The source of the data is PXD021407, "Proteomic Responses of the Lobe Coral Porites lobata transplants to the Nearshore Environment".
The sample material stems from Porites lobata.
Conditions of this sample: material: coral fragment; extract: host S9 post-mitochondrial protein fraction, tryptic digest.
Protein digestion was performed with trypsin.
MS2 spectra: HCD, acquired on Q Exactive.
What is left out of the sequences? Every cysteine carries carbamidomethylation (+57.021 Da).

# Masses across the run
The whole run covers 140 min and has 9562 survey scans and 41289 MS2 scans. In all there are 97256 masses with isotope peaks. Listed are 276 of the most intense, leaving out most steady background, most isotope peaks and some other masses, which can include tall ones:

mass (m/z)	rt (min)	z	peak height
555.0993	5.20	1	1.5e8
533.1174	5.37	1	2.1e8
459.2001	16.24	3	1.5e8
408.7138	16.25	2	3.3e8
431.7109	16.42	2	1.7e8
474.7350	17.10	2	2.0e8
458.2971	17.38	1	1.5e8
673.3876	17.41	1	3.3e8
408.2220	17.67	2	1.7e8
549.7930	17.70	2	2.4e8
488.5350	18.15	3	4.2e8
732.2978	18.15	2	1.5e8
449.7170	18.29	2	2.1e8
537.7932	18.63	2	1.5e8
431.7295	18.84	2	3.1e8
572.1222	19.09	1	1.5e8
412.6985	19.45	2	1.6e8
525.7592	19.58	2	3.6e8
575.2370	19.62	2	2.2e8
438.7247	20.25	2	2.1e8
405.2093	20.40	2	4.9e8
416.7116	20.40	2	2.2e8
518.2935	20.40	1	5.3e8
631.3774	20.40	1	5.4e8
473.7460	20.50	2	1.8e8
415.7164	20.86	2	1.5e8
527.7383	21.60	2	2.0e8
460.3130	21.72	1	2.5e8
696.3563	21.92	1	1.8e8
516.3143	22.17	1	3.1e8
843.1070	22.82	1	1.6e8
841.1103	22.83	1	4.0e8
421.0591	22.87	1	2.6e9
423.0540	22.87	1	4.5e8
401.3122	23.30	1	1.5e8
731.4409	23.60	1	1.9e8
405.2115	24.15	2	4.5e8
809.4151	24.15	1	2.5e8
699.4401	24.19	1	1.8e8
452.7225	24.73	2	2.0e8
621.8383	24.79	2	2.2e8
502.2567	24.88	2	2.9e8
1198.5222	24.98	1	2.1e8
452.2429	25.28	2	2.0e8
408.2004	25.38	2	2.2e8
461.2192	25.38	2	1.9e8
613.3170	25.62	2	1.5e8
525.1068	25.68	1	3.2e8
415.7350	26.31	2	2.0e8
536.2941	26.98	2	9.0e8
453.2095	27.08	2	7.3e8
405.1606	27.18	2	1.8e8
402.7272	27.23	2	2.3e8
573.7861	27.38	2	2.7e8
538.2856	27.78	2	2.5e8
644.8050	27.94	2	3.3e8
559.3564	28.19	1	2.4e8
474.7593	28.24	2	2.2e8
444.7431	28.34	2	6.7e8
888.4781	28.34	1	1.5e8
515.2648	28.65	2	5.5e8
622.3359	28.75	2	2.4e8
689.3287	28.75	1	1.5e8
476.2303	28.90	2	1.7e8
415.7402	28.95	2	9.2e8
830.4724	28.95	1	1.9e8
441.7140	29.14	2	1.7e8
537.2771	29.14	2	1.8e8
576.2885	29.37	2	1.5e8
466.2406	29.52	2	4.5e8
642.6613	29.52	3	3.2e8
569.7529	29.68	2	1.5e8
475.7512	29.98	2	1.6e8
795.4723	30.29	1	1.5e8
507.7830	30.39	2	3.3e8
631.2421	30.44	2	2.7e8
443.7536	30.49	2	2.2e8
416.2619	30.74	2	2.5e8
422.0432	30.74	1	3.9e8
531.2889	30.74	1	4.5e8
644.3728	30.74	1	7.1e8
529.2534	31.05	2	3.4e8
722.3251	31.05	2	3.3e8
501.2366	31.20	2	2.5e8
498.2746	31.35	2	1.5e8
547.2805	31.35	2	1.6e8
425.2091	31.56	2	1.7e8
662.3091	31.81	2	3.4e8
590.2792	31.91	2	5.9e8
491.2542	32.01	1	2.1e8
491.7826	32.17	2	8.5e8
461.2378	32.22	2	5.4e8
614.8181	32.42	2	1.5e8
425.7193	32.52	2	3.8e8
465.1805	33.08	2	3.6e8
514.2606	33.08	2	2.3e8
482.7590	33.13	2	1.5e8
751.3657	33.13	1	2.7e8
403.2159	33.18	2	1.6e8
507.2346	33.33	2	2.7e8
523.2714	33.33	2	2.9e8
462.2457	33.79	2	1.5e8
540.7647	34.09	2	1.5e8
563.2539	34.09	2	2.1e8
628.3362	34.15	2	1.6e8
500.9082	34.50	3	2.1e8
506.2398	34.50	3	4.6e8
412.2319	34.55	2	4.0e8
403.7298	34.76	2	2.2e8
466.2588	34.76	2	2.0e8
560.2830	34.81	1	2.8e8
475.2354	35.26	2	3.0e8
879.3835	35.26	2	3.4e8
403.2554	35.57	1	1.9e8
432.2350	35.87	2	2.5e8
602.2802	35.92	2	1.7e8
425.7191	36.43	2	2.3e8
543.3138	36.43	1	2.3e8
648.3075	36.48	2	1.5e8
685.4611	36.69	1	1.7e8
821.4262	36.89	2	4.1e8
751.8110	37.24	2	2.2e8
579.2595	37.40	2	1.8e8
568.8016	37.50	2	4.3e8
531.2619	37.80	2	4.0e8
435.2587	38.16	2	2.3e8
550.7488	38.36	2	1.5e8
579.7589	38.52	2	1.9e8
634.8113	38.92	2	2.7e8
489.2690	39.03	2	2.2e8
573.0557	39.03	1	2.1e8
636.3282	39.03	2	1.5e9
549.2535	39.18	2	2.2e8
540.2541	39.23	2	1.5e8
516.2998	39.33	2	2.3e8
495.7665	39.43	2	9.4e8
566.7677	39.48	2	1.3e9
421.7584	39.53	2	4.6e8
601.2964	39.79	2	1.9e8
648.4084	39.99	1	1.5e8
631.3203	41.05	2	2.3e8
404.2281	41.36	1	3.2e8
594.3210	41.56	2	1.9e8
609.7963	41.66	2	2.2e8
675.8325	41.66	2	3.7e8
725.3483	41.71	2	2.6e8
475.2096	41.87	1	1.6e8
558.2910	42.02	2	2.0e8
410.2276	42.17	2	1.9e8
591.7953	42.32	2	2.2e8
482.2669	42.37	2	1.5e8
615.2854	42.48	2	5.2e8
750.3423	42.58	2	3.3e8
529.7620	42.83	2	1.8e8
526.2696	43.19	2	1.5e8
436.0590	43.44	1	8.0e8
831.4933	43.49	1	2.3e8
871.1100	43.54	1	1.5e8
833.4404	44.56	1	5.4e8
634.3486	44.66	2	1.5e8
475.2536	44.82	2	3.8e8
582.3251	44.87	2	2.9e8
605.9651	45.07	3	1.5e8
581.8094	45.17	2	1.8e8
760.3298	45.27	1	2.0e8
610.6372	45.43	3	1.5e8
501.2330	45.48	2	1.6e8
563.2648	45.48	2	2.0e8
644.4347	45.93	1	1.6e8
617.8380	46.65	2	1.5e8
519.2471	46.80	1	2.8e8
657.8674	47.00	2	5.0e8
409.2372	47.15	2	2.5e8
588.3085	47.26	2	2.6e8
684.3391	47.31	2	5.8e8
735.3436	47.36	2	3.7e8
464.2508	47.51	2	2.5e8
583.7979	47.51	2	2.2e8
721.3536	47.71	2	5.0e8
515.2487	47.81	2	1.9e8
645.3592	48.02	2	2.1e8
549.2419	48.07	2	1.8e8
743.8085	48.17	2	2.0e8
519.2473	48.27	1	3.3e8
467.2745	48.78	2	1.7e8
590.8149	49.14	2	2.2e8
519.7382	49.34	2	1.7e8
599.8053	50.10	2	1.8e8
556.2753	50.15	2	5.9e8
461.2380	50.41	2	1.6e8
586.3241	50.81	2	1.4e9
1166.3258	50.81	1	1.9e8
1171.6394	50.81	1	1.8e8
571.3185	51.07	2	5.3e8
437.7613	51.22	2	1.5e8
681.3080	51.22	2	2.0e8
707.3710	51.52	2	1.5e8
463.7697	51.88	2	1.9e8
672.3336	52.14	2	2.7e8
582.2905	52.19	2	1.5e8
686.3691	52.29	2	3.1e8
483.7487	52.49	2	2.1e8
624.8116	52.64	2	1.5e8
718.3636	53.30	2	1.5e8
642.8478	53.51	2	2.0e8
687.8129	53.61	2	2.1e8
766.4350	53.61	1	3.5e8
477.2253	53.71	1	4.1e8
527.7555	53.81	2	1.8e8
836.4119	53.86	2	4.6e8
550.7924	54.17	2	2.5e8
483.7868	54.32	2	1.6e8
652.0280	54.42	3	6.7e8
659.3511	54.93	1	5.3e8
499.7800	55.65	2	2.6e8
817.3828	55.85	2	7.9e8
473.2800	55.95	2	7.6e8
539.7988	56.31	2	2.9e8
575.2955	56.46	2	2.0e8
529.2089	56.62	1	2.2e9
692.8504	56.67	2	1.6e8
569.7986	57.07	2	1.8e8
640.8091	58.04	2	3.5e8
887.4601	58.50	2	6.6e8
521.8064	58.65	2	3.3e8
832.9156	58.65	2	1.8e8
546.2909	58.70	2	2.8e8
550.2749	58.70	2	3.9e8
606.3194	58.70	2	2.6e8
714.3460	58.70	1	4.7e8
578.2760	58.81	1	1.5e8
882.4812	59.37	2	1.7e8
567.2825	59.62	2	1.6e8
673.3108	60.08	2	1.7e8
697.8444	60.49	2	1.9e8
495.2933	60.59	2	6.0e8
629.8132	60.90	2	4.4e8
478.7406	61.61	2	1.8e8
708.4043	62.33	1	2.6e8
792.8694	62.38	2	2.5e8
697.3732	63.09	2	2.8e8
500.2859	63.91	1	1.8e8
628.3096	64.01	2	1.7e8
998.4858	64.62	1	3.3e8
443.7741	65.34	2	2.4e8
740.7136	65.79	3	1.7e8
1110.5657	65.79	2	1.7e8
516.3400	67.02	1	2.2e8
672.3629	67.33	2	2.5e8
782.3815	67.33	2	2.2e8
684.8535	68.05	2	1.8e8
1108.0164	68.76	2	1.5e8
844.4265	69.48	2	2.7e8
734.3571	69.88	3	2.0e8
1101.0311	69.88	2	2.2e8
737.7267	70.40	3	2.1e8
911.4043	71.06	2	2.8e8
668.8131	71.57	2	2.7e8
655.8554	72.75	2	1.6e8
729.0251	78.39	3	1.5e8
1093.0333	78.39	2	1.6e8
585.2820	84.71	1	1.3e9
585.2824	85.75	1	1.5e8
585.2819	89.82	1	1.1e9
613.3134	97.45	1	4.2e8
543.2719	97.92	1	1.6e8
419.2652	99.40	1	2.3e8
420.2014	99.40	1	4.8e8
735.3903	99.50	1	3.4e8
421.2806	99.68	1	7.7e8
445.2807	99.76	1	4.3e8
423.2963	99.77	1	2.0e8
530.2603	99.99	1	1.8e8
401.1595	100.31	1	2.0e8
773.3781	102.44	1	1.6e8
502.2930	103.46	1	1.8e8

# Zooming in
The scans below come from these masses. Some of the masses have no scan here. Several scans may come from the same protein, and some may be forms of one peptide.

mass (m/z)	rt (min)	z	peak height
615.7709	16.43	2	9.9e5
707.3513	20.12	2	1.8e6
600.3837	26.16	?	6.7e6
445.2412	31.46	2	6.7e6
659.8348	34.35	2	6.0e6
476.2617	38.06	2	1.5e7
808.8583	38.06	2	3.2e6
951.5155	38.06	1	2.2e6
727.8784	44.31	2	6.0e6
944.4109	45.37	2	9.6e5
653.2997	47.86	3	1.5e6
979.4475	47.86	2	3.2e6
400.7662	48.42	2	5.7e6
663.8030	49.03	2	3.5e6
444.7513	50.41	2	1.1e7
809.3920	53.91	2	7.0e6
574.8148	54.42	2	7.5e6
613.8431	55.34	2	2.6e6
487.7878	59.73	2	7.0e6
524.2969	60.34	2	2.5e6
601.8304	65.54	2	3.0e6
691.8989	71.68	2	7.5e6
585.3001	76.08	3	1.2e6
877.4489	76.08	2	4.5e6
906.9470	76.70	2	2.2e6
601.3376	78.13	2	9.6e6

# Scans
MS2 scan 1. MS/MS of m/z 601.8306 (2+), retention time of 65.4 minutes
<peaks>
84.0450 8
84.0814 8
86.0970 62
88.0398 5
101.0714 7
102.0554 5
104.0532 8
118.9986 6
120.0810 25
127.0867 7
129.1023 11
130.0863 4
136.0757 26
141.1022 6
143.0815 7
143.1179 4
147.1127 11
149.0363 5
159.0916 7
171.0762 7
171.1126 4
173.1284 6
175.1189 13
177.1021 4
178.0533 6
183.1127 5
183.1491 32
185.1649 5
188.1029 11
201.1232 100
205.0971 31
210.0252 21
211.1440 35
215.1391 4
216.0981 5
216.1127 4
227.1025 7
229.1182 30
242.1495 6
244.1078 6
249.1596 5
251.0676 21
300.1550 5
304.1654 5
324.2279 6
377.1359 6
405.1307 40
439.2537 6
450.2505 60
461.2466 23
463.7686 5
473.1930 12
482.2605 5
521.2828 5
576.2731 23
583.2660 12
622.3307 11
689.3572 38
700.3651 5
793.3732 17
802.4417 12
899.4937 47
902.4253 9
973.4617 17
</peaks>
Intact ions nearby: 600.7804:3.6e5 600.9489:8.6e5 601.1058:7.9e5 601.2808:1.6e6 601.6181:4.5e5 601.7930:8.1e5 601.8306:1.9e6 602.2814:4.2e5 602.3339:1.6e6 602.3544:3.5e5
First choice: FGVPLLDGGTAR
Certainty: 0.99
Competing matches: -
Identified fragments:
mz,ion
86.10,imm L/I
88.04,imm D
120.08,imm F
175.12,y1+
177.10,a2+
205.10,b2+
216.10,internal-GGT
304.17,b3+
324.23,internal-PLL
439.25,internal-PLLD
450.25,y9++
461.25,y5+
576.27,y6+
689.36,y7+
802.44,y8+
899.49,y9+

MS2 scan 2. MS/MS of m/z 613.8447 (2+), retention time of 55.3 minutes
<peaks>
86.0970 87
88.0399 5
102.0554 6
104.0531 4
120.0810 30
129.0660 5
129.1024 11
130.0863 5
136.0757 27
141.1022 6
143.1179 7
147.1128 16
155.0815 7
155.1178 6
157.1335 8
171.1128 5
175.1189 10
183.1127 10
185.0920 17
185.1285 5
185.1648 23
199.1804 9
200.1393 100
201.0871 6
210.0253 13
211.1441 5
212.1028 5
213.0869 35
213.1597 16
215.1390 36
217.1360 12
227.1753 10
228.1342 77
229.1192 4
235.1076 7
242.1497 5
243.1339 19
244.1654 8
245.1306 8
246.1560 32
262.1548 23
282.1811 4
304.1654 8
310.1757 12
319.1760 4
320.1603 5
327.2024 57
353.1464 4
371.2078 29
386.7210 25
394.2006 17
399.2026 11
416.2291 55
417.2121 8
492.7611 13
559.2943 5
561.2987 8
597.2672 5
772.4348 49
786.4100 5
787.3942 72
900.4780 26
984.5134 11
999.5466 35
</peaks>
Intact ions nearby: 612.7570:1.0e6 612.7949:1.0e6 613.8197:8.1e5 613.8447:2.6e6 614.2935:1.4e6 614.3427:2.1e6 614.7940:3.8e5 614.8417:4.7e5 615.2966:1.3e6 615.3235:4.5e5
First choice: NIVLPESIDAR
Certainty: 0.65
Competing matches: -
Identified fragments:
mz,ion
86.10,imm L/I
88.04,imm D
102.06,imm E
175.12,y1+
185.16,internal-IV-CO
200.14,a2+
211.14,internal-LP
213.16,internal-IV
228.13,b2+
229.12,internal-ID
246.16,y2+
310.18,b3-NH3+
327.20,b3+
394.20,y7++
561.30,y5+
787.39,y7+
900.48,y8+
999.55,y9+

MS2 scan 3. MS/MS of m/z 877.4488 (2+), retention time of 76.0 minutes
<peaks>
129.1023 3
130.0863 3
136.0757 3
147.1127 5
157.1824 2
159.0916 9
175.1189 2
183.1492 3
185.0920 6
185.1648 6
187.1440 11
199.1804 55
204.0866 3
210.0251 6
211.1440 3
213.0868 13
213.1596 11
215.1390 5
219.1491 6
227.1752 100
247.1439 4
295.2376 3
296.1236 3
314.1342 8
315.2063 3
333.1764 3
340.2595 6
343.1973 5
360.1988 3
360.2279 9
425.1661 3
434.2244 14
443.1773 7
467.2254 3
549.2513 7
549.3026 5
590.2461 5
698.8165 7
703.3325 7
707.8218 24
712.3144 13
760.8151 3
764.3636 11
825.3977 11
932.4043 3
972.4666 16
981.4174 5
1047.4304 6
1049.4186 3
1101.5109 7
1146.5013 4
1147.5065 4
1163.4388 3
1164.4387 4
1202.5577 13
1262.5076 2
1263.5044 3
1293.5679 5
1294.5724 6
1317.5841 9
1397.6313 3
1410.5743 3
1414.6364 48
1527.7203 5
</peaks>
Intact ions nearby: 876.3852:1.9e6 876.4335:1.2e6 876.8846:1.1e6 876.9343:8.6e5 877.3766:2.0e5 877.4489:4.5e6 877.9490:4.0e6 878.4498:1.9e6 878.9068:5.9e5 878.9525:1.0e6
First choice: ILLPDTEFLYDTGEK
Certainty: 0.99
Competing matches: -
Identified fragments:
mz,ion
129.10,y1-H2O+
130.09,y1-NH3+
136.08,imm Y
147.11,y1+
183.15,internal-LP-CO
185.09,internal-PD-CO
199.18,a2+
211.14,internal-LP
213.09,internal-PD
227.18,b2+
296.12,internal-PDT-H2O
314.13,internal-PDT
333.18,y3+
340.26,b3+
434.22,y4+
443.18,internal-PDTE
549.25,y5+
590.25,internal-PDTEF
698.82,y12-H2O++
707.82,y12++
712.31,y6+
764.36,y13++
825.40,y7+
972.47,y8+
1101.51,y9+
1202.56,y10+
1317.58,y11+
1414.64,y12+
1527.72,y13+
Probably mixed in: VLFVFVDNDVEDNAR (2+, m/z 876.43): y1+ 175.12, b2+ 213.16, y3+ 360.20, b3+ 360.23, y6+ 703.33, y8+ 932.40, y9+ 1047.43, y10+ 1146.50, y11+ 1293.57

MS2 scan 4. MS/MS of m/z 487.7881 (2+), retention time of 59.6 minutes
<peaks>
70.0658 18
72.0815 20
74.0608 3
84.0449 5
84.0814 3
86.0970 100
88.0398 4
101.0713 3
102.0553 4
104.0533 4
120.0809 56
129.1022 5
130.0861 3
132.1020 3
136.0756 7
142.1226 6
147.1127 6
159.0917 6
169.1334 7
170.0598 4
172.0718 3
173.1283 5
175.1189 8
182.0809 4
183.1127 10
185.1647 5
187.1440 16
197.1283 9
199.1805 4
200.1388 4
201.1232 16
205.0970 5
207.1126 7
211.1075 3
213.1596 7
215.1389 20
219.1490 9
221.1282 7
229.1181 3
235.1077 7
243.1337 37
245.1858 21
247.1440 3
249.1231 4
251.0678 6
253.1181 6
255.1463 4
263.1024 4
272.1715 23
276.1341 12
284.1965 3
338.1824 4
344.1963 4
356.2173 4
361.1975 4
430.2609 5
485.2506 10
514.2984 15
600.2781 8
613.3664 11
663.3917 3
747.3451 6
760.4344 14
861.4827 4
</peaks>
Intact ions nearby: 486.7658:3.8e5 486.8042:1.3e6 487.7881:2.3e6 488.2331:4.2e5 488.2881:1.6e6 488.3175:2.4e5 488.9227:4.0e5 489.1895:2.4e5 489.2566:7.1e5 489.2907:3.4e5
First choice: no reliable match

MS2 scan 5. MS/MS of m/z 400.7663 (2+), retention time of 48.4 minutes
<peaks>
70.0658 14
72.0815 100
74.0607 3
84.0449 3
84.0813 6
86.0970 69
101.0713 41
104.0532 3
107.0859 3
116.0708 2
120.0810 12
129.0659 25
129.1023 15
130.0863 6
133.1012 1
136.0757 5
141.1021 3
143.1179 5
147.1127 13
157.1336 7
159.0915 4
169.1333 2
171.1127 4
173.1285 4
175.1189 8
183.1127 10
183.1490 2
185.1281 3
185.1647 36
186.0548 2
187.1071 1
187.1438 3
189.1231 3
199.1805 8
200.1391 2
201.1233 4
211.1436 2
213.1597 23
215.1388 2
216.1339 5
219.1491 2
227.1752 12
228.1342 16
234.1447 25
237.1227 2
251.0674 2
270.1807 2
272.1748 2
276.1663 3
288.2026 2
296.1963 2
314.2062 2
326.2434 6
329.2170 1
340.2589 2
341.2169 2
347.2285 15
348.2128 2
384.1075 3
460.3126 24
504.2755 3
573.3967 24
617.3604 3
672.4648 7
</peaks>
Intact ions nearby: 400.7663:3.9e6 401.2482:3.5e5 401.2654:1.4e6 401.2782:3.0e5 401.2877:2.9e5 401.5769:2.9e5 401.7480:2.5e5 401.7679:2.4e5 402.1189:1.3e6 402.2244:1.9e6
First choice: QVIILSK
Certainty: 0.60
Competing matches: GAVLLLSK (0.30)
Different peptides fit this precursor.
Identified fragments (first sequence):
mz,ion
72.08,imm V
84.04,imm Q-NH3
84.08,imm K-NH3
86.10,imm L/I
101.07,a1+
129.10,y1-H2O+
130.09,y1-NH3+
147.11,y1+
173.13,internal-LS-CO
183.11,internal-LS-H2O
185.16,internal-VI-CO
199.18,internal-II-CO
200.14,a2+
201.12,internal-LS
213.16,internal-VI
216.13,y2-H2O+
227.18,internal-II
228.13,b2+
234.14,y2+
296.20,internal-ILS-H2O
314.21,internal-ILS
326.24,internal-VII
329.22,y3-H2O+
340.26,internal-IIL
341.22,b3+
347.23,y3+
460.31,y4+
573.40,y5+
672.46,y6+

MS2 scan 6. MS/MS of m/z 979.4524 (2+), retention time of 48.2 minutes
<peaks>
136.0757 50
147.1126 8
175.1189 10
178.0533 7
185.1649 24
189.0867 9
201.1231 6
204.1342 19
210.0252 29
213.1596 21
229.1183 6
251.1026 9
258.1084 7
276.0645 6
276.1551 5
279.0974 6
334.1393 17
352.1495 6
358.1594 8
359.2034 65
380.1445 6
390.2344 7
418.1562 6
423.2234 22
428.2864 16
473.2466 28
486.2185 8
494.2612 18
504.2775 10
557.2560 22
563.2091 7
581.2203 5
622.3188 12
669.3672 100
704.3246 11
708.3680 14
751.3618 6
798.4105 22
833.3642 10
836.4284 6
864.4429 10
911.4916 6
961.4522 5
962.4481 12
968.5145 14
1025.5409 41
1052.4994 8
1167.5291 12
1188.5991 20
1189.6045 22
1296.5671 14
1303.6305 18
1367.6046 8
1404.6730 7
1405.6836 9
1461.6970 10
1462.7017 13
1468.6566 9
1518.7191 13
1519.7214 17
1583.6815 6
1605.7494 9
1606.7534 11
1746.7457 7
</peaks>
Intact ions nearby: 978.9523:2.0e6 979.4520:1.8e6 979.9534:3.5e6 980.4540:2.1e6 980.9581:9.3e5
First choice: STYSGGTDYGGLEPVNPSR as its M+1 isotope
Certainty: 0.99
Competing matches: -
Identified fragments:
mz,ion
136.08,imm Y
175.12,y1+
189.09,b2+
251.10,internal-YS
279.10,internal-DY
334.14,b3-H2O+
352.15,b3+
359.20,y3+
380.14,internal-TDY
473.25,y4+
669.37,y6+
798.41,y7+
911.49,y8+
968.51,y9+
1025.54,y10+
1188.60,y11+
1189.60,y11+ 13C
1303.63,y12+
1404.67,y13+
1405.68,y13+ 13C
1461.70,y14+
1462.70,y14+ 13C
1518.72,y15+
1519.72,y15+ 13C
1605.75,y16+
1606.75,y16+ 13C

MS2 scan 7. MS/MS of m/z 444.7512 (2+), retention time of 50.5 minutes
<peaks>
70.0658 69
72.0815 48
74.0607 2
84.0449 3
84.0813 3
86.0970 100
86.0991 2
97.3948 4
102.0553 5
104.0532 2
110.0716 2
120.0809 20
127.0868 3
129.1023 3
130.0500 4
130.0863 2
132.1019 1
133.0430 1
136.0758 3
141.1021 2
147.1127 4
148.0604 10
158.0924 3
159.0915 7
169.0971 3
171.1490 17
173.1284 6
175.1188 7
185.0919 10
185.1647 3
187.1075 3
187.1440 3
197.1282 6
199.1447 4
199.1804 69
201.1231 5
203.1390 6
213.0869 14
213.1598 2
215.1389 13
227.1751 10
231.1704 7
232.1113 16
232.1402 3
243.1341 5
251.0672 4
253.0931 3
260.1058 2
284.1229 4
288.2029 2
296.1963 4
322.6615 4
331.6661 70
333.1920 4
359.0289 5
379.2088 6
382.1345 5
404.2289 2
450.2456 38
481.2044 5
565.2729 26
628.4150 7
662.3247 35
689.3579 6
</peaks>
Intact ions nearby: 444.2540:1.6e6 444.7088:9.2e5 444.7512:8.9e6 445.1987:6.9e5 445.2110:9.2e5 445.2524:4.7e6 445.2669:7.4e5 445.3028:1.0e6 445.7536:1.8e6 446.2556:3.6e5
First choice: LIPDAFGR
Certainty: 0.99
Competing matches: -
Identified fragments:
mz,ion
70.07,imm P
86.10,imm L/I
120.08,imm F
158.09,y1-NH3+
175.12,y1+
185.09,internal-PD-CO
199.18,a2+
213.09,internal-PD
227.18,b2+
232.14,y2+
284.12,internal-PDA
322.66,y6-H2O++
331.67,y6++
379.21,y3+
450.25,y4+
565.27,y5+
662.32,y6+

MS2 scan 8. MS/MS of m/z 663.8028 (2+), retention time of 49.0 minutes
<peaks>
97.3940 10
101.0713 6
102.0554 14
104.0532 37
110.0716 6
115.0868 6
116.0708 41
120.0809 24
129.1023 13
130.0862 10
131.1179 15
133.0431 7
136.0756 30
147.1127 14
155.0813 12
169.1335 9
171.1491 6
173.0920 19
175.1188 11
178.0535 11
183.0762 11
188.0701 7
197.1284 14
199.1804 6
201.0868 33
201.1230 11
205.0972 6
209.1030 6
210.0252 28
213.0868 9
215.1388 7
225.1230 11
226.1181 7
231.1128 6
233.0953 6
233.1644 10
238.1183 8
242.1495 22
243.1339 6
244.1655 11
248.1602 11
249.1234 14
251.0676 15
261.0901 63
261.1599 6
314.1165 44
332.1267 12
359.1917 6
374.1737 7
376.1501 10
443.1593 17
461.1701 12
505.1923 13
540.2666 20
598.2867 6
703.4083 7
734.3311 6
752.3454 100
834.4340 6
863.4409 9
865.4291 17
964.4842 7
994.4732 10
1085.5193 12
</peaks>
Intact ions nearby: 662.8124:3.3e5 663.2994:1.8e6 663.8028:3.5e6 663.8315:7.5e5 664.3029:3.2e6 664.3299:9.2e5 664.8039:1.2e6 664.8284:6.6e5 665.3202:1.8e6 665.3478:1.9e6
First choice: EAMEIPDYETK as its M+1 isotope
Certainty: 0.99
Competing matches: -
Identified fragments:
mz,ion
102.06,a1+
104.05,imm M
129.10,y1-H2O+
130.09,y1-NH3+
136.08,imm Y
147.11,y1+
173.09,a2+
183.08,b2-H2O+
201.09,b2+
213.09,internal-PD
215.14,internal-EI-CO
225.12,internal-EI-H2O
233.10,internal-ME-CO
243.13,internal-EI
248.16,y2+
261.09,internal-ME
314.12,b3-H2O+
332.13,b3+
359.19,y3-H2O+
374.17,internal-MEI
376.15,internal-PDY
443.16,b4-H2O+
461.17,b4+
505.19,internal-PDYE
540.27,y4+
734.33,y6-H2O+
752.35,y6+
865.43,y7+
994.47,y8+

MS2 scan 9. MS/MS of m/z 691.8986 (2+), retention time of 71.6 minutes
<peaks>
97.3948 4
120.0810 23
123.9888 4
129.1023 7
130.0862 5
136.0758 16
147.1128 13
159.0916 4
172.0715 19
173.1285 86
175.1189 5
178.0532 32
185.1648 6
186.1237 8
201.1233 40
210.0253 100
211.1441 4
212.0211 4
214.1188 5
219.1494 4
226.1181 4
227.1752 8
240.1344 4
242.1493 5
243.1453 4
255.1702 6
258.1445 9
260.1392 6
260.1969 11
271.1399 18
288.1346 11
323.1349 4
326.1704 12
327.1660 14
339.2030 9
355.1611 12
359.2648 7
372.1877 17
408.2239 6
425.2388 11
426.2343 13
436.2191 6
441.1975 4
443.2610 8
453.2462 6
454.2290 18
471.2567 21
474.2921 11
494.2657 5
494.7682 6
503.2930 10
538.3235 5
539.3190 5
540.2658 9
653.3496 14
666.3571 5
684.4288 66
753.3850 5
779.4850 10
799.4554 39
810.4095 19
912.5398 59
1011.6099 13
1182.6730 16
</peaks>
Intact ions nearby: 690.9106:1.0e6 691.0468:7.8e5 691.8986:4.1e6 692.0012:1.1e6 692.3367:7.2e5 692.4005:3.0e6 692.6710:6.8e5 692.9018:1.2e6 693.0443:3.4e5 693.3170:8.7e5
First choice: SLGNVIDPIDVIK
Certainty: 0.99
Competing matches: -
Identified fragments:
mz,ion
129.10,y1-H2O+
130.09,y1-NH3+
147.11,y1+
172.07,internal-GN
173.13,a2+
186.12,internal-NV-CO
201.12,b2+
211.14,internal-PI
214.12,internal-NV
240.13,b3-H2O+
258.14,b3+
260.20,y2+
271.14,internal-GNV
326.17,internal-IDP
355.16,b4-NH3+
359.26,y3+
372.19,b4+
425.24,internal-VIDP
441.20,internal-DPID
443.26,a5+
453.25,b5-H2O+
454.23,b5-NH3+
471.26,b5+
474.29,y4+
538.32,internal-PIDVI
684.43,y6+
799.46,y7+
912.54,y8+
1011.61,y9+
1182.67,y11+

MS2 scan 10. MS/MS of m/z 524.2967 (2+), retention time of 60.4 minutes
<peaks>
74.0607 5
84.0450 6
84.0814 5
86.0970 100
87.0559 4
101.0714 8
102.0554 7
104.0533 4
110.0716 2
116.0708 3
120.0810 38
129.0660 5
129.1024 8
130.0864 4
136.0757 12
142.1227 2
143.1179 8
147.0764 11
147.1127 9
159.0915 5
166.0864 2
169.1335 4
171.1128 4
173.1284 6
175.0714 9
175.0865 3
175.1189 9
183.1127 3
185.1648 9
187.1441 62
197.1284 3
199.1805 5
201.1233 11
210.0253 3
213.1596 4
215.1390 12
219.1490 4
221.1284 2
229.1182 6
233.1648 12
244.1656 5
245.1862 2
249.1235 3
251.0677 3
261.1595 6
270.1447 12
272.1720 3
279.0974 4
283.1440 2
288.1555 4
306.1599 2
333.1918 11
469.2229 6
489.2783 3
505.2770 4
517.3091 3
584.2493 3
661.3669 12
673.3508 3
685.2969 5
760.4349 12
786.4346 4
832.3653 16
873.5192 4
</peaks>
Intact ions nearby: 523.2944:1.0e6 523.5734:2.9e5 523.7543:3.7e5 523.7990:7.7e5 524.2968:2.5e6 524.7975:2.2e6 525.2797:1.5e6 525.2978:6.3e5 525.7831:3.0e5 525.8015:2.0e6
First choice: SSLVNTIWK
Certainty: 0.80
Competing matches: -
Identified fragments:
mz,ion
74.06,imm T
84.08,imm K-NH3
86.10,imm L/I
87.06,imm N
129.10,y1-H2O+
130.09,y1-NH3+
147.08,a2+
147.11,y1+
159.09,imm W
175.07,b2+
270.14,b3-H2O+
288.16,b3+
333.19,y2+
661.37,y5+
760.43,y6+
873.52,y7+

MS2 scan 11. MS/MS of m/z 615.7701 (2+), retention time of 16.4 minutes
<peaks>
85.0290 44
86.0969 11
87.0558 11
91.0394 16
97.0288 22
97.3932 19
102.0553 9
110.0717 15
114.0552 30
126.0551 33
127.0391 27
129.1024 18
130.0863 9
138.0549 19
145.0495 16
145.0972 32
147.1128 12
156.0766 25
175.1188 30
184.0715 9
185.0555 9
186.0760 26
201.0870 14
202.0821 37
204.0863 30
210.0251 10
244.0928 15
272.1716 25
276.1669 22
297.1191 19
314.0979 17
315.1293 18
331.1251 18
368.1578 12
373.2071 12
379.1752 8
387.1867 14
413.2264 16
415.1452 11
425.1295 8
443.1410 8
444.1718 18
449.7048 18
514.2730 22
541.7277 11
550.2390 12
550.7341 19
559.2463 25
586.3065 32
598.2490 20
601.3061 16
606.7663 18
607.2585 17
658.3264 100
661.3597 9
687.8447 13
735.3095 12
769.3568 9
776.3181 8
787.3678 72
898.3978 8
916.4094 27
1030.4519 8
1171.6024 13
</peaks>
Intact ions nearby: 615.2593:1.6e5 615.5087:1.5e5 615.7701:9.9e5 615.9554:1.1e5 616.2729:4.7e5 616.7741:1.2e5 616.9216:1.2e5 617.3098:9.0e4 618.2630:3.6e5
First choice: [Acetyl]-ASNEEGSTHTR
Certainty: 0.99
Competing matches: -
Identified fragments:
mz,ion
87.06,imm N
102.06,imm E
110.07,imm H
114.06,b1+
175.12,y1+
184.07,internal-SN-H2O
201.09,b2+
202.08,internal-SN
244.09,internal-NE
276.17,y2+
297.12,b3-H2O+
315.13,b3+
331.13,internal-SNE
413.23,y3+
444.17,b4+
449.70,y8-H2O++
514.27,y4+
550.24,y10-H2O++
550.73,y10-NH3++
559.25,y10++
601.31,y5+
606.77,precursor-H2O++
607.26,precursor-NH3++
658.33,y6+
769.36,y7-H2O+
787.37,y7+
898.40,y8-H2O+
916.41,y8+
1030.45,y9+

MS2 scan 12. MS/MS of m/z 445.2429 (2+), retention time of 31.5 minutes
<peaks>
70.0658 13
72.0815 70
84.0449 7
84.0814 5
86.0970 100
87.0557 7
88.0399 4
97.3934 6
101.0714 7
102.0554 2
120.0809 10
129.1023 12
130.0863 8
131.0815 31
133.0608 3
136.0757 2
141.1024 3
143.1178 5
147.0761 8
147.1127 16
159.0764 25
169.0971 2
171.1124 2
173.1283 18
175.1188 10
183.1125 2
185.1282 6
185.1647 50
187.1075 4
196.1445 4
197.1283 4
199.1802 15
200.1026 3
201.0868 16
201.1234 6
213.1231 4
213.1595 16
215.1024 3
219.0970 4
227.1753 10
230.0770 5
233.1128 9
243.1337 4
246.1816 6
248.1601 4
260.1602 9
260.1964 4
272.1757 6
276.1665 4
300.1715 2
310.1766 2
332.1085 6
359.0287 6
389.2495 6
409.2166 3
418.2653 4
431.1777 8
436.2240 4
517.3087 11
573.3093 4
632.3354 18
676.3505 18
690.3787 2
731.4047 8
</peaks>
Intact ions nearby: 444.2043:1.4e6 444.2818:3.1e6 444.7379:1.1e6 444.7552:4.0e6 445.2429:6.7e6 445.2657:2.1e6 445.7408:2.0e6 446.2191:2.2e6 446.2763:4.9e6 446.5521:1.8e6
First choice: SAVDQLTR
Certainty: 0.99
Competing matches: -
Identified fragments:
mz,ion
72.08,imm V
84.04,imm Q-NH3
86.10,imm L/I
88.04,imm D
101.07,imm Q
131.08,a2+
143.12,internal-AV-CO
159.08,b2+
171.11,internal-AV
175.12,y1+
187.11,internal-VD-CO
215.10,internal-VD
276.17,y2+
389.25,y3+
517.31,y4+
632.34,y5+
731.40,y6+

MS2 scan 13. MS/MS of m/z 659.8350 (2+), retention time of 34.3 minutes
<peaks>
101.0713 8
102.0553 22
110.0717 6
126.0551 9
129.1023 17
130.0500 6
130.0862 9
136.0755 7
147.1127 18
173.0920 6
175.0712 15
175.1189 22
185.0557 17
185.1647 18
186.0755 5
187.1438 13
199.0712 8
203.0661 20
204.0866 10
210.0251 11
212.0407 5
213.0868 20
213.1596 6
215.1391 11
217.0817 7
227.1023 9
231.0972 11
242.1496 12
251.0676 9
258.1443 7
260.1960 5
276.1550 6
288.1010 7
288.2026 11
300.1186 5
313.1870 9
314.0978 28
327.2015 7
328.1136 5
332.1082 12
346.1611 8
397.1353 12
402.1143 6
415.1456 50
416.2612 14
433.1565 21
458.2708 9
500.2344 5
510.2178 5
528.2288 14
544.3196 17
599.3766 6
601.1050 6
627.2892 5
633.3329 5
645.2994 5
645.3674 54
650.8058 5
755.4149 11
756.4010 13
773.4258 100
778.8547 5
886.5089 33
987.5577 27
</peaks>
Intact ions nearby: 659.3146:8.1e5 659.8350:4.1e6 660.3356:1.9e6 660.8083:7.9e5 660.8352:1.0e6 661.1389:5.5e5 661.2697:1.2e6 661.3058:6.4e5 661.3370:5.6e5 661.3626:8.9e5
First choice: DSETIQTQQLR
Certainty: 0.99
Competing matches: -
Identified fragments:
mz,ion
101.07,imm Q
102.06,imm E
175.07,a2+
175.12,y1+
185.06,b2-H2O+
187.14,internal-TI-CO
199.07,internal-SE-H2O
203.07,b2+
213.09,internal-ET-H2O
215.14,internal-TI
217.08,internal-SE
231.10,internal-ET
242.15,internal-IQ
288.20,y2+
314.10,b3-H2O+
332.11,b3+
415.15,b4-H2O+
416.26,y3+
433.16,b4+
528.23,b5-H2O+
544.32,y4+
645.37,y5+
755.41,y6-H2O+
756.40,y6-NH3+
773.43,y6+
886.51,y7+
987.56,y8+

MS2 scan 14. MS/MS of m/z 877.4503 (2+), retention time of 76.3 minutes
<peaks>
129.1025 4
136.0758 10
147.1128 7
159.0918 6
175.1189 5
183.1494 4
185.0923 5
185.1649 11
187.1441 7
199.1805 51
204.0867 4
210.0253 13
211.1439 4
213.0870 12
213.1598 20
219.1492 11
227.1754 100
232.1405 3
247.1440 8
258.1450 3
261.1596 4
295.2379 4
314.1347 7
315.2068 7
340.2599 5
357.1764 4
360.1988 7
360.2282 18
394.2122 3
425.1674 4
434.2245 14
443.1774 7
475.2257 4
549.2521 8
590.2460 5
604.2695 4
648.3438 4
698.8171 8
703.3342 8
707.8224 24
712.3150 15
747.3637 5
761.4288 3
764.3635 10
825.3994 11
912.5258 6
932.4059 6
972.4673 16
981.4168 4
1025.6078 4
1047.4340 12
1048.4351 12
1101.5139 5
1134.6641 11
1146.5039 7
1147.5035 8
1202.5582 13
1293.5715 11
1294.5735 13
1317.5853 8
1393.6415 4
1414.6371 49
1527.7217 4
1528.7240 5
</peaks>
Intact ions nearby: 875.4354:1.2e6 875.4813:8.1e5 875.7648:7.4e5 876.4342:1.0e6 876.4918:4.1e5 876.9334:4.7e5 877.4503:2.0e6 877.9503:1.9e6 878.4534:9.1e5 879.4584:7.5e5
Same precursor as scan 3 and at about the same time. Shared peaks include scan 3's y8+, y9+, y10+, y11+, y12+, y12++, y13+ and y13++.
First choice: ILLPDTEFLYDTGEK
Certainty: 0.99
Competing matches: -
Identified fragments:
mz,ion
129.10,y1-H2O+
136.08,imm Y
147.11,y1+
183.15,internal-LP-CO
185.09,internal-PD-CO
199.18,a2+
211.14,internal-LP
213.09,internal-PD
227.18,b2+
258.15,y2-H2O+
261.16,internal-FL
314.13,internal-PDT
340.26,b3+
434.22,y4+
443.18,internal-PDTE
549.25,y5+
590.25,internal-PDTEF
698.82,y12-H2O++
707.82,y12++
712.32,y6+
764.36,y13++
825.40,y7+
972.47,y8+
1101.51,y9+
1202.56,y10+
1317.59,y11+
1414.64,y12+
1527.72,y13+
1528.72,y13+ 13C
Probably mixed in: VLFVFVDNDVEDNAR (2+, m/z 876.43): y1+ 175.12, b2+ 213.16, y3+ 360.20, b3+ 360.23, y4+ 475.23, y5+ 604.27, y6+ 703.33, y8+ 932.41, y9+ 1047.43, y10+ 1146.50, y11+ 1293.57

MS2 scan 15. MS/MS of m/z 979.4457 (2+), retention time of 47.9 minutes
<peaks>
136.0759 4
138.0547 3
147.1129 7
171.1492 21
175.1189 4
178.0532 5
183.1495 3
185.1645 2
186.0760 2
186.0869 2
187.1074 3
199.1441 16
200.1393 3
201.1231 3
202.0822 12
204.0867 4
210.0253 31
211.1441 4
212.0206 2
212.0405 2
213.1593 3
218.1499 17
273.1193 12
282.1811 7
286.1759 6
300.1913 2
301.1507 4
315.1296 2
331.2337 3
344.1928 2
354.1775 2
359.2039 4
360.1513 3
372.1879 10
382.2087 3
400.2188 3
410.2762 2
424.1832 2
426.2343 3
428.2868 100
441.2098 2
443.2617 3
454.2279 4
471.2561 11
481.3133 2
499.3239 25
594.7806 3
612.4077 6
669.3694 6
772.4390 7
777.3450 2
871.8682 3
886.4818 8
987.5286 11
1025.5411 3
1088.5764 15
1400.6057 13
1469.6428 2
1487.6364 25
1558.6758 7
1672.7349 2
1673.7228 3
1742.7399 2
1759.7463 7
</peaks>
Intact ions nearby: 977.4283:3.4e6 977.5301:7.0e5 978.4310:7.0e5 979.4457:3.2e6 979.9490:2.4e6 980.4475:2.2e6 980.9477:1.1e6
First choice: STYSGGTDYGGLEPVNPSR as its M+1 isotope
Certainty: 0.40
Competing matches: -
Identified fragments:
mz,ion
136.08,imm Y
175.12,y1+
359.20,y3+
669.37,y6+
1025.54,y10+

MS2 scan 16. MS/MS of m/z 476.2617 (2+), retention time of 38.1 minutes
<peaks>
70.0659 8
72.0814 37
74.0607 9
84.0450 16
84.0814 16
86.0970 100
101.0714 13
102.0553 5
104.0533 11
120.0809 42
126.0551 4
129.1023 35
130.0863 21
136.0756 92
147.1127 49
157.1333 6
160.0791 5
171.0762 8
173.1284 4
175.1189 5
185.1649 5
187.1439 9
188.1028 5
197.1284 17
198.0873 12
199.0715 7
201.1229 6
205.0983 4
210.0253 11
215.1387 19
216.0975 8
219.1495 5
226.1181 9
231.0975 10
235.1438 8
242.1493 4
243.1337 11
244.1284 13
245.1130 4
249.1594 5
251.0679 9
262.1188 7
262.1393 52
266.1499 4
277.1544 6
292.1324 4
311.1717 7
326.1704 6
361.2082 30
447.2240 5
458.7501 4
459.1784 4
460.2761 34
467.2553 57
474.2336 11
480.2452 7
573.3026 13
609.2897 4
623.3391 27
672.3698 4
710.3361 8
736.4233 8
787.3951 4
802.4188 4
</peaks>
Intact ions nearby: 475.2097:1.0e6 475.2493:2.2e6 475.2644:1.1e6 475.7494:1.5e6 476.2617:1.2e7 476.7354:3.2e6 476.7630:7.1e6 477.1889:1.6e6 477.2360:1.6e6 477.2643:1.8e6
First choice: QSLYVVDK
Certainty: 0.99
Competing matches: -
Identified fragments:
mz,ion
72.08,imm V
84.05,imm Q-NH3
84.08,imm K-NH3
86.10,imm L/I
101.07,a1+
129.10,y1-H2O+
130.09,y1-NH3+
136.08,imm Y
147.11,y1+
173.13,internal-SL-CO
188.10,a2+
198.09,b2-H2O+
199.07,b2-NH3+
201.12,internal-SL
216.10,b2+
244.13,y2-H2O+
245.11,y2-NH3+
249.16,internal-LY-CO
262.14,y2+
277.15,internal-LY
311.17,b3-H2O+
361.21,y3+
460.28,y4+
467.26,precursor-H2O++
474.23,b4-H2O+
573.30,b5-H2O+
623.34,y5+
672.37,b6-H2O+
736.42,y6+
787.40,b7-H2O+

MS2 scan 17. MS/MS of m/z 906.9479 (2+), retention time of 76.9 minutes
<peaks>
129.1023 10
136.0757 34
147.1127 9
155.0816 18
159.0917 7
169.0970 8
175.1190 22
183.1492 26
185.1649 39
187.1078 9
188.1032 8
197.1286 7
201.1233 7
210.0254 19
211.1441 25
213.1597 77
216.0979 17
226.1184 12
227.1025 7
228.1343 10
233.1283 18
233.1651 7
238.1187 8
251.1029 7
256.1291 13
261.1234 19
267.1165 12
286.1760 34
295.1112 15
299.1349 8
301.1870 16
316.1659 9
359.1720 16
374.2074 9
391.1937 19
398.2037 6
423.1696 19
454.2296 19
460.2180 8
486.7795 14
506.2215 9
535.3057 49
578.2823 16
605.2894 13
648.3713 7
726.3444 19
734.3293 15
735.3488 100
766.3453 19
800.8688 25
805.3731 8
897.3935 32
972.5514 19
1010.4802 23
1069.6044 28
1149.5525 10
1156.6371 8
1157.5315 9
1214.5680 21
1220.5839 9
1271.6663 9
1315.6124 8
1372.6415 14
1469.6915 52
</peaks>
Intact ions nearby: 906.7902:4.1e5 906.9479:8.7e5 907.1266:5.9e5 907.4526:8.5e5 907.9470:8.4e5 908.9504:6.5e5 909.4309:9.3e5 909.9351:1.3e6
First choice: VLMPGTGFLYEVDTDR
Certainty: 0.99
Competing matches: -
Identified fragments:
mz,ion
136.08,imm Y
155.08,internal-PG
175.12,y1+
185.16,a2+
213.16,b2+
216.10,internal-GTG
238.12,internal-PGT-H2O
256.13,internal-PGT
391.19,y3+
460.22,internal-PGTGF
506.22,y4+
605.29,y5+
726.34,y13-H2O++
734.33,y6+
735.35,y13++
800.87,y14++
897.39,y7+
1010.48,y8+
1214.57,y10+
1315.61,y11+
1372.64,y12+
1469.69,y13+

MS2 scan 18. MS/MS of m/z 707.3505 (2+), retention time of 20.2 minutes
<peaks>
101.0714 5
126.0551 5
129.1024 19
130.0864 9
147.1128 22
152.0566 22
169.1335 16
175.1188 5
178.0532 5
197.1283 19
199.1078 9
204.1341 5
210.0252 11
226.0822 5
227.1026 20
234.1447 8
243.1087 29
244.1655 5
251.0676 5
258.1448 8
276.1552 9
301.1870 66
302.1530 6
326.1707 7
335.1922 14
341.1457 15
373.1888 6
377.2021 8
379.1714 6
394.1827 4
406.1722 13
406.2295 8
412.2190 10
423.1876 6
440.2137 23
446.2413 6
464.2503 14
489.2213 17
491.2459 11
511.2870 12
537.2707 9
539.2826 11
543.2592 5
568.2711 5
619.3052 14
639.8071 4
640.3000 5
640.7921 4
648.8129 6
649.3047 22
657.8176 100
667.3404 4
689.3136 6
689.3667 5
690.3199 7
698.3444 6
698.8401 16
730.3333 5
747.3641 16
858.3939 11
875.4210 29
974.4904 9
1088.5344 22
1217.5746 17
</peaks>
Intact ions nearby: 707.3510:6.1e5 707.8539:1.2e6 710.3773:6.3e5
First choice: VPENVQQQNTEK
Certainty: 0.99
Competing matches: -
Identified fragments:
mz,ion
101.07,imm Q
129.10,y1-H2O+
130.09,y1-NH3+
147.11,y1+
169.13,a2+
197.13,b2+
199.11,internal-PE-CO
227.10,internal-PE
243.11,internal-QN
258.14,y2-H2O+
276.16,y2+
326.17,b3+
341.15,internal-PEN
377.20,y3+
412.22,a4+
423.19,b4-NH3+
440.21,b4+
491.25,y4+
511.29,a5+
539.28,b5+
568.27,internal-PENVQ
619.31,y5+
648.81,y11-H2O++
649.30,y11-NH3++
657.82,y11++
667.34,b6+
698.34,precursor-H2O++
698.84,precursor-NH3++
730.33,y6-NH3+
747.36,y6+
858.39,y7-NH3+
875.42,y7+
974.49,y8+
1088.53,y9+
1217.57,y10+

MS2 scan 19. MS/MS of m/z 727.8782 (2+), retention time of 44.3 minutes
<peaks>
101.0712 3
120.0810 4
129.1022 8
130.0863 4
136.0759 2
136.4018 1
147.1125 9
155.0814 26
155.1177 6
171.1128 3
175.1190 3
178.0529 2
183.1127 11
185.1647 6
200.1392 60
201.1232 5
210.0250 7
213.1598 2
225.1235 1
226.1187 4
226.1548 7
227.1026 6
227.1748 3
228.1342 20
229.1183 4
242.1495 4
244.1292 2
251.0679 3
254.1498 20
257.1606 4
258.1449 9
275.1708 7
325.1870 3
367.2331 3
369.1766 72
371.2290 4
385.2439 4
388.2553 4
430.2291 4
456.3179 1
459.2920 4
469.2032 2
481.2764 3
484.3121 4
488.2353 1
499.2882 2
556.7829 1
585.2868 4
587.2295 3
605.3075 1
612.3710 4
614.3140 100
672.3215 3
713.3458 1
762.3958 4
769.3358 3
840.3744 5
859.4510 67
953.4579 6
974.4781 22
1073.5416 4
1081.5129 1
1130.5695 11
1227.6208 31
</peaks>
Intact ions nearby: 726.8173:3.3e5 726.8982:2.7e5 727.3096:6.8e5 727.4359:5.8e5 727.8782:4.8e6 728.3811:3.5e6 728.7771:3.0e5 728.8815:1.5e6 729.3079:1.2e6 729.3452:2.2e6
First choice: NLPGVDPSSEAIQK
Certainty: 0.99
Competing matches: -
Identified fragments:
mz,ion
101.07,imm Q
129.10,y1-H2O+
130.09,y1-NH3+
147.11,y1+
155.08,internal-PG
200.14,a2+
228.13,b2+
242.15,internal-IQ
254.15,internal-PGV
257.16,y2-H2O+
258.14,y2-NH3+
275.17,y2+
325.19,b3+
367.23,internal-LPGV
369.18,internal-PGVD
371.23,y3-NH3+
388.26,y3+
430.23,y8++
459.29,y4+
481.28,b5+
556.78,y11-H2O++
585.29,internal-PSSEAI
605.31,y12-H2O++
614.31,y12++
762.40,y7+
859.45,y8+
974.48,y9+
1073.54,y10+
1130.57,y11+
1227.62,y12+

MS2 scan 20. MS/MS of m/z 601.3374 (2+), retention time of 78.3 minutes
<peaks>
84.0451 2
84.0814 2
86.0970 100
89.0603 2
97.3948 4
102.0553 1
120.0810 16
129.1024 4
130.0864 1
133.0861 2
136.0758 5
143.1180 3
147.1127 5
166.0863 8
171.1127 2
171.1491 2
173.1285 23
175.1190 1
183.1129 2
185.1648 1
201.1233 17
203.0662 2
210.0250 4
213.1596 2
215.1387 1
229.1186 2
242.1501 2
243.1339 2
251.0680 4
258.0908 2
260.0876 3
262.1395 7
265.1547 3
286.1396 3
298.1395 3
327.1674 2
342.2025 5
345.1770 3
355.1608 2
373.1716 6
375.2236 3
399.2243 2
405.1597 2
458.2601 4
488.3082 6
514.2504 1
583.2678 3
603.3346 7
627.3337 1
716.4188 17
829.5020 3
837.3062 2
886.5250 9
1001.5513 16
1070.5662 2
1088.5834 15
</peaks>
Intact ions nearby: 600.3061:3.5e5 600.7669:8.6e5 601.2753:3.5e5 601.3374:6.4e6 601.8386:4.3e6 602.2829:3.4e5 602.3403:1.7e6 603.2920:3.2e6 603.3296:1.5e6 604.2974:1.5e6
First choice: no reliable match

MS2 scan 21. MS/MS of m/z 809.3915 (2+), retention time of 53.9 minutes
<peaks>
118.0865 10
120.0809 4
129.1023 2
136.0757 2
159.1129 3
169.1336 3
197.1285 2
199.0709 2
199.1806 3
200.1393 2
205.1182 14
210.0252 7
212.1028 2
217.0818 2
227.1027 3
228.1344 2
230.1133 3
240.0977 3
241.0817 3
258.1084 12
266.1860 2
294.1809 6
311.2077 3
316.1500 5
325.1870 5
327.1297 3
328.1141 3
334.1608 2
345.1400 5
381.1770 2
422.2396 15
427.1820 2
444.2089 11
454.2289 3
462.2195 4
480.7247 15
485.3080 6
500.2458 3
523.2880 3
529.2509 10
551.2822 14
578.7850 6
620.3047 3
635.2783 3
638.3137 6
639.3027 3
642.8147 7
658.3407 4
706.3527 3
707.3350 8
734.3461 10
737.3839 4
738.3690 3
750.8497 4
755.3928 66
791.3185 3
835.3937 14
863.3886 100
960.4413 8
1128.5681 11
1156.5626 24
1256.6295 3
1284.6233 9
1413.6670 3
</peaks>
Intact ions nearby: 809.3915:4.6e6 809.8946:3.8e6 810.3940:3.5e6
First choice: IDRDSFEPPVQESV
Certainty: 0.99
Competing matches: -
Identified fragments:
mz,ion
118.09,y1+
120.08,imm F
169.13,internal-PV-CO
197.13,internal-PV
199.07,internal-ES-H2O
200.14,internal-VQ-CO
205.12,y2+
217.08,internal-ES
227.10,internal-EP
228.13,internal-VQ
230.11,internal-QE-CO
240.10,internal-QE-H2O
258.11,internal-QE
294.18,internal-PPV
316.15,y3-H2O+
325.19,internal-PVQ
327.13,internal-QES-H2O
334.16,y3+
345.14,internal-QES
422.24,internal-PPVQ
444.21,y4-H2O+
454.23,internal-PVQE
462.22,y4+
480.72,b8++
500.25,b4+
529.25,b9++
551.28,internal-PPVQE
578.79,b10++
638.31,internal-PPVQES
642.81,b11++
658.34,y6+
706.35,a6+
707.34,b12++
734.35,b6+
737.38,y7-H2O+
738.37,y7-NH3+
750.85,b13++
755.39,y7+
835.39,a7+
863.39,b7+
960.44,b8+
1128.57,a10+
1156.56,b10+
1256.63,a11+
1284.62,b11+
1413.67,b12+

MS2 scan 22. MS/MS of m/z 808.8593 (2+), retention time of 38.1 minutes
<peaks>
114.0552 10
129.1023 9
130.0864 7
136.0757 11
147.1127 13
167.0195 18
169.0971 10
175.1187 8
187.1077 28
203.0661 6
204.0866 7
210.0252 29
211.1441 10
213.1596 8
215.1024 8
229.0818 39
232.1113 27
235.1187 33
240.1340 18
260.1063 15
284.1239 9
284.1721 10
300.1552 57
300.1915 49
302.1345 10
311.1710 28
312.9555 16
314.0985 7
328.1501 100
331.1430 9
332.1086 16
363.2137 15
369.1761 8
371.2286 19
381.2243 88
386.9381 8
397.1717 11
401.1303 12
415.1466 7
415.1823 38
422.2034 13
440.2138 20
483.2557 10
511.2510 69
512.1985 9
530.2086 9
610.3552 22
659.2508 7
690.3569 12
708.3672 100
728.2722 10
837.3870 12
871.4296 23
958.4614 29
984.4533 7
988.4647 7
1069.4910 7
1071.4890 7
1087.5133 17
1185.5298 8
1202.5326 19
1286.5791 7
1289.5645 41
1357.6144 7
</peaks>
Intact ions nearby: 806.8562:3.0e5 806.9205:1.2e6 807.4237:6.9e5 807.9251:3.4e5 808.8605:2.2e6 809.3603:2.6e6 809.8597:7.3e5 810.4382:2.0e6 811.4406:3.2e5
First choice: [Acetyl]-ADVSDESYPTEPHK
Certainty: 0.99
Competing matches: -
Identified fragments:
mz,ion
114.06,b1+
129.10,y1-H2O+
130.09,y1-NH3+
136.08,imm Y
147.11,y1+
169.10,internal-VS-H2O
187.11,internal-VS
203.07,internal-SD
215.10,internal-DV
229.08,b2+
235.12,internal-PH
284.12,internal-DVS-H2O
284.17,y2+
300.16,a3+
302.13,internal-DVS
314.10,internal-SDE-H2O
328.15,b3+
332.11,internal-SDE
363.21,y3-H2O+
381.22,y3+
397.17,b4-H2O+
415.18,b4+
512.20,b5-H2O+
530.21,b5+
659.25,b6+
690.36,y6-H2O+
708.37,y6+
728.27,b7-H2O+
871.43,y7+
958.46,y8+
1069.49,y9-H2O+
1087.51,y9+
1202.53,y10+
1289.56,y11+

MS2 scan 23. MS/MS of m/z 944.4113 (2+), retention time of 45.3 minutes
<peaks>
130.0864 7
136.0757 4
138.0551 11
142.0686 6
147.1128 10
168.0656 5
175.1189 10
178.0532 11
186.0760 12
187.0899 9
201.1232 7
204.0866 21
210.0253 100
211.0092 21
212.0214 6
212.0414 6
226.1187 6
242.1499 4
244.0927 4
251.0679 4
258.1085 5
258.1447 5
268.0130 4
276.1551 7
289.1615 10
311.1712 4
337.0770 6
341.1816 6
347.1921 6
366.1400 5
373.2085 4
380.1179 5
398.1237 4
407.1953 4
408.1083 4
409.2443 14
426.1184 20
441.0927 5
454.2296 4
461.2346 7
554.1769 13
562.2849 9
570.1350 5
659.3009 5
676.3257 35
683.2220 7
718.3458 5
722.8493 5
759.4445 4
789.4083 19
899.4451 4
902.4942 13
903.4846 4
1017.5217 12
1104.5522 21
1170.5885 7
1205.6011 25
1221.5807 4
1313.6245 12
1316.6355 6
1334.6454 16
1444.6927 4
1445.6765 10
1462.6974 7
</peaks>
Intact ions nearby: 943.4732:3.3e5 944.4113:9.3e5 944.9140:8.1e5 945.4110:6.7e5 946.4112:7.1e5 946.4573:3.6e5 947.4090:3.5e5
First choice: none found

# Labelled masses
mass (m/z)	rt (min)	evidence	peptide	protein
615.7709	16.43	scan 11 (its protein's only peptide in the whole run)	[Acetyl]-ASNEEGSTHTR	C2H2-type domain-containing protein (A0ABN8P3H9) (rests on one peptide)
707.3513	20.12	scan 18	VPENVQQQNTEK	Valine--tRNA ligase (A0ABN8PRJ6)
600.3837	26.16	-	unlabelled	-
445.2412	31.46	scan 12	SAVDQLTR	Ketoreductase domain-containing protein (A0ABN8PMN7)
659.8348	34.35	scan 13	DSETIQTQQLR	PRKC apoptosis WT1 regulator protein (A0ABN8N9G8)
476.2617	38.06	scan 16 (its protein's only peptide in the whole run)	QSLYVVDK	GB1/RHD3-type G domain-containing protein (A0ABN8N8B8) (rests on one peptide)
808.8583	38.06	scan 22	[Acetyl]-ADVSDESYPTEPHK	PRKC apoptosis WT1 regulator protein (A0ABN8N9G8)
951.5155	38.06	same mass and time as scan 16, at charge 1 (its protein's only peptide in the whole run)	QSLYVVDK	GB1/RHD3-type G domain-containing protein (A0ABN8N8B8) (rests on one peptide)
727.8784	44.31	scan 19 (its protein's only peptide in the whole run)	NLPGVDPSSEAIQK	26S proteasome non-ATPase regulatory subunit 4 (A0ABN8NVW2) (rests on one peptide)
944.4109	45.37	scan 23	unlabelled	-
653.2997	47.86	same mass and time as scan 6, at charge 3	STYSGGTDYGGLEPVNPSR as its M+1 isotope	VWFA domain-containing protein (A0ABN8P613)
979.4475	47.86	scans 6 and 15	STYSGGTDYGGLEPVNPSR as its M+1 isotope	VWFA domain-containing protein (A0ABN8P613)
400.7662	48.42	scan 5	QVIILSK (uncertain)	-
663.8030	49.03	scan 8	EAMEIPDYETK as its M+1 isotope	Valine--tRNA ligase (A0ABN8PRJ6)
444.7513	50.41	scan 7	LIPDAFGR	Small ribosomal subunit protein eS1 (A0ABN8P2M3)
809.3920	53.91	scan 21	IDRDSFEPPVQESV	Small ribosomal subunit protein eS1 (A0ABN8P2M3)
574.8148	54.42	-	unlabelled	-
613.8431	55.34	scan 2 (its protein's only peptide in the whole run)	NIVLPESIDAR (uncertain)	Macrophage mannose receptor 1-like (A0ABN8P6T5), if the peptide is right (rests on one peptide)
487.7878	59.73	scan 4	unlabelled	-
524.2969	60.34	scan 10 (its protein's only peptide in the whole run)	SSLVNTIWK (uncertain)	G domain-containing protein (A0ABN8RT11), if the peptide is right (rests on one peptide)
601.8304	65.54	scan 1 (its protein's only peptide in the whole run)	FGVPLLDGGTAR	Enoyl-CoA hydratase (A0ABN8PTS6) (rests on one peptide)
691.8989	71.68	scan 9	SLGNVIDPIDVIK	Valine--tRNA ligase (A0ABN8PRJ6)
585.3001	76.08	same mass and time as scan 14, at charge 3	ILLPDTEFLYDTGEK	VWFA domain-containing protein (A0ABN8P613)
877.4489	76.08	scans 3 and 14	ILLPDTEFLYDTGEK	VWFA domain-containing protein (A0ABN8P613)
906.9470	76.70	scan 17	VLMPGTGFLYEVDTDR	VWFA domain-containing protein (A0ABN8P613)
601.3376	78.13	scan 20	unlabelled	-

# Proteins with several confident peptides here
- Scans 3, 6, 14 and 17: 3 peptides of VWFA domain-containing protein (PLOB_00037692, A0ABN8P613). These scans cover residues 116-130, 441-459 and 551-566 of its 566 residues. Scan 15 may belong here too.
- Scans 7 and 21: 2 peptides of Small ribosomal subunit protein eS1 (PLOB_00033181, A0ABN8P2M3). These scans cover residues 220-227 and 280-293 of its 293 residues.
- Scans 8, 9 and 18: 3 peptides of Valine--tRNA ligase (PLOB_00045917, A0ABN8PRJ6). These scans cover residues 694-706 and 1045-1067 of its 1089 residues.
- Scans 13 and 22: 2 peptides of PRKC apoptosis WT1 regulator protein (PLOB_00002812, A0ABN8N9G8). These scans cover residues 2-15 and 197-207 of its 258 residues.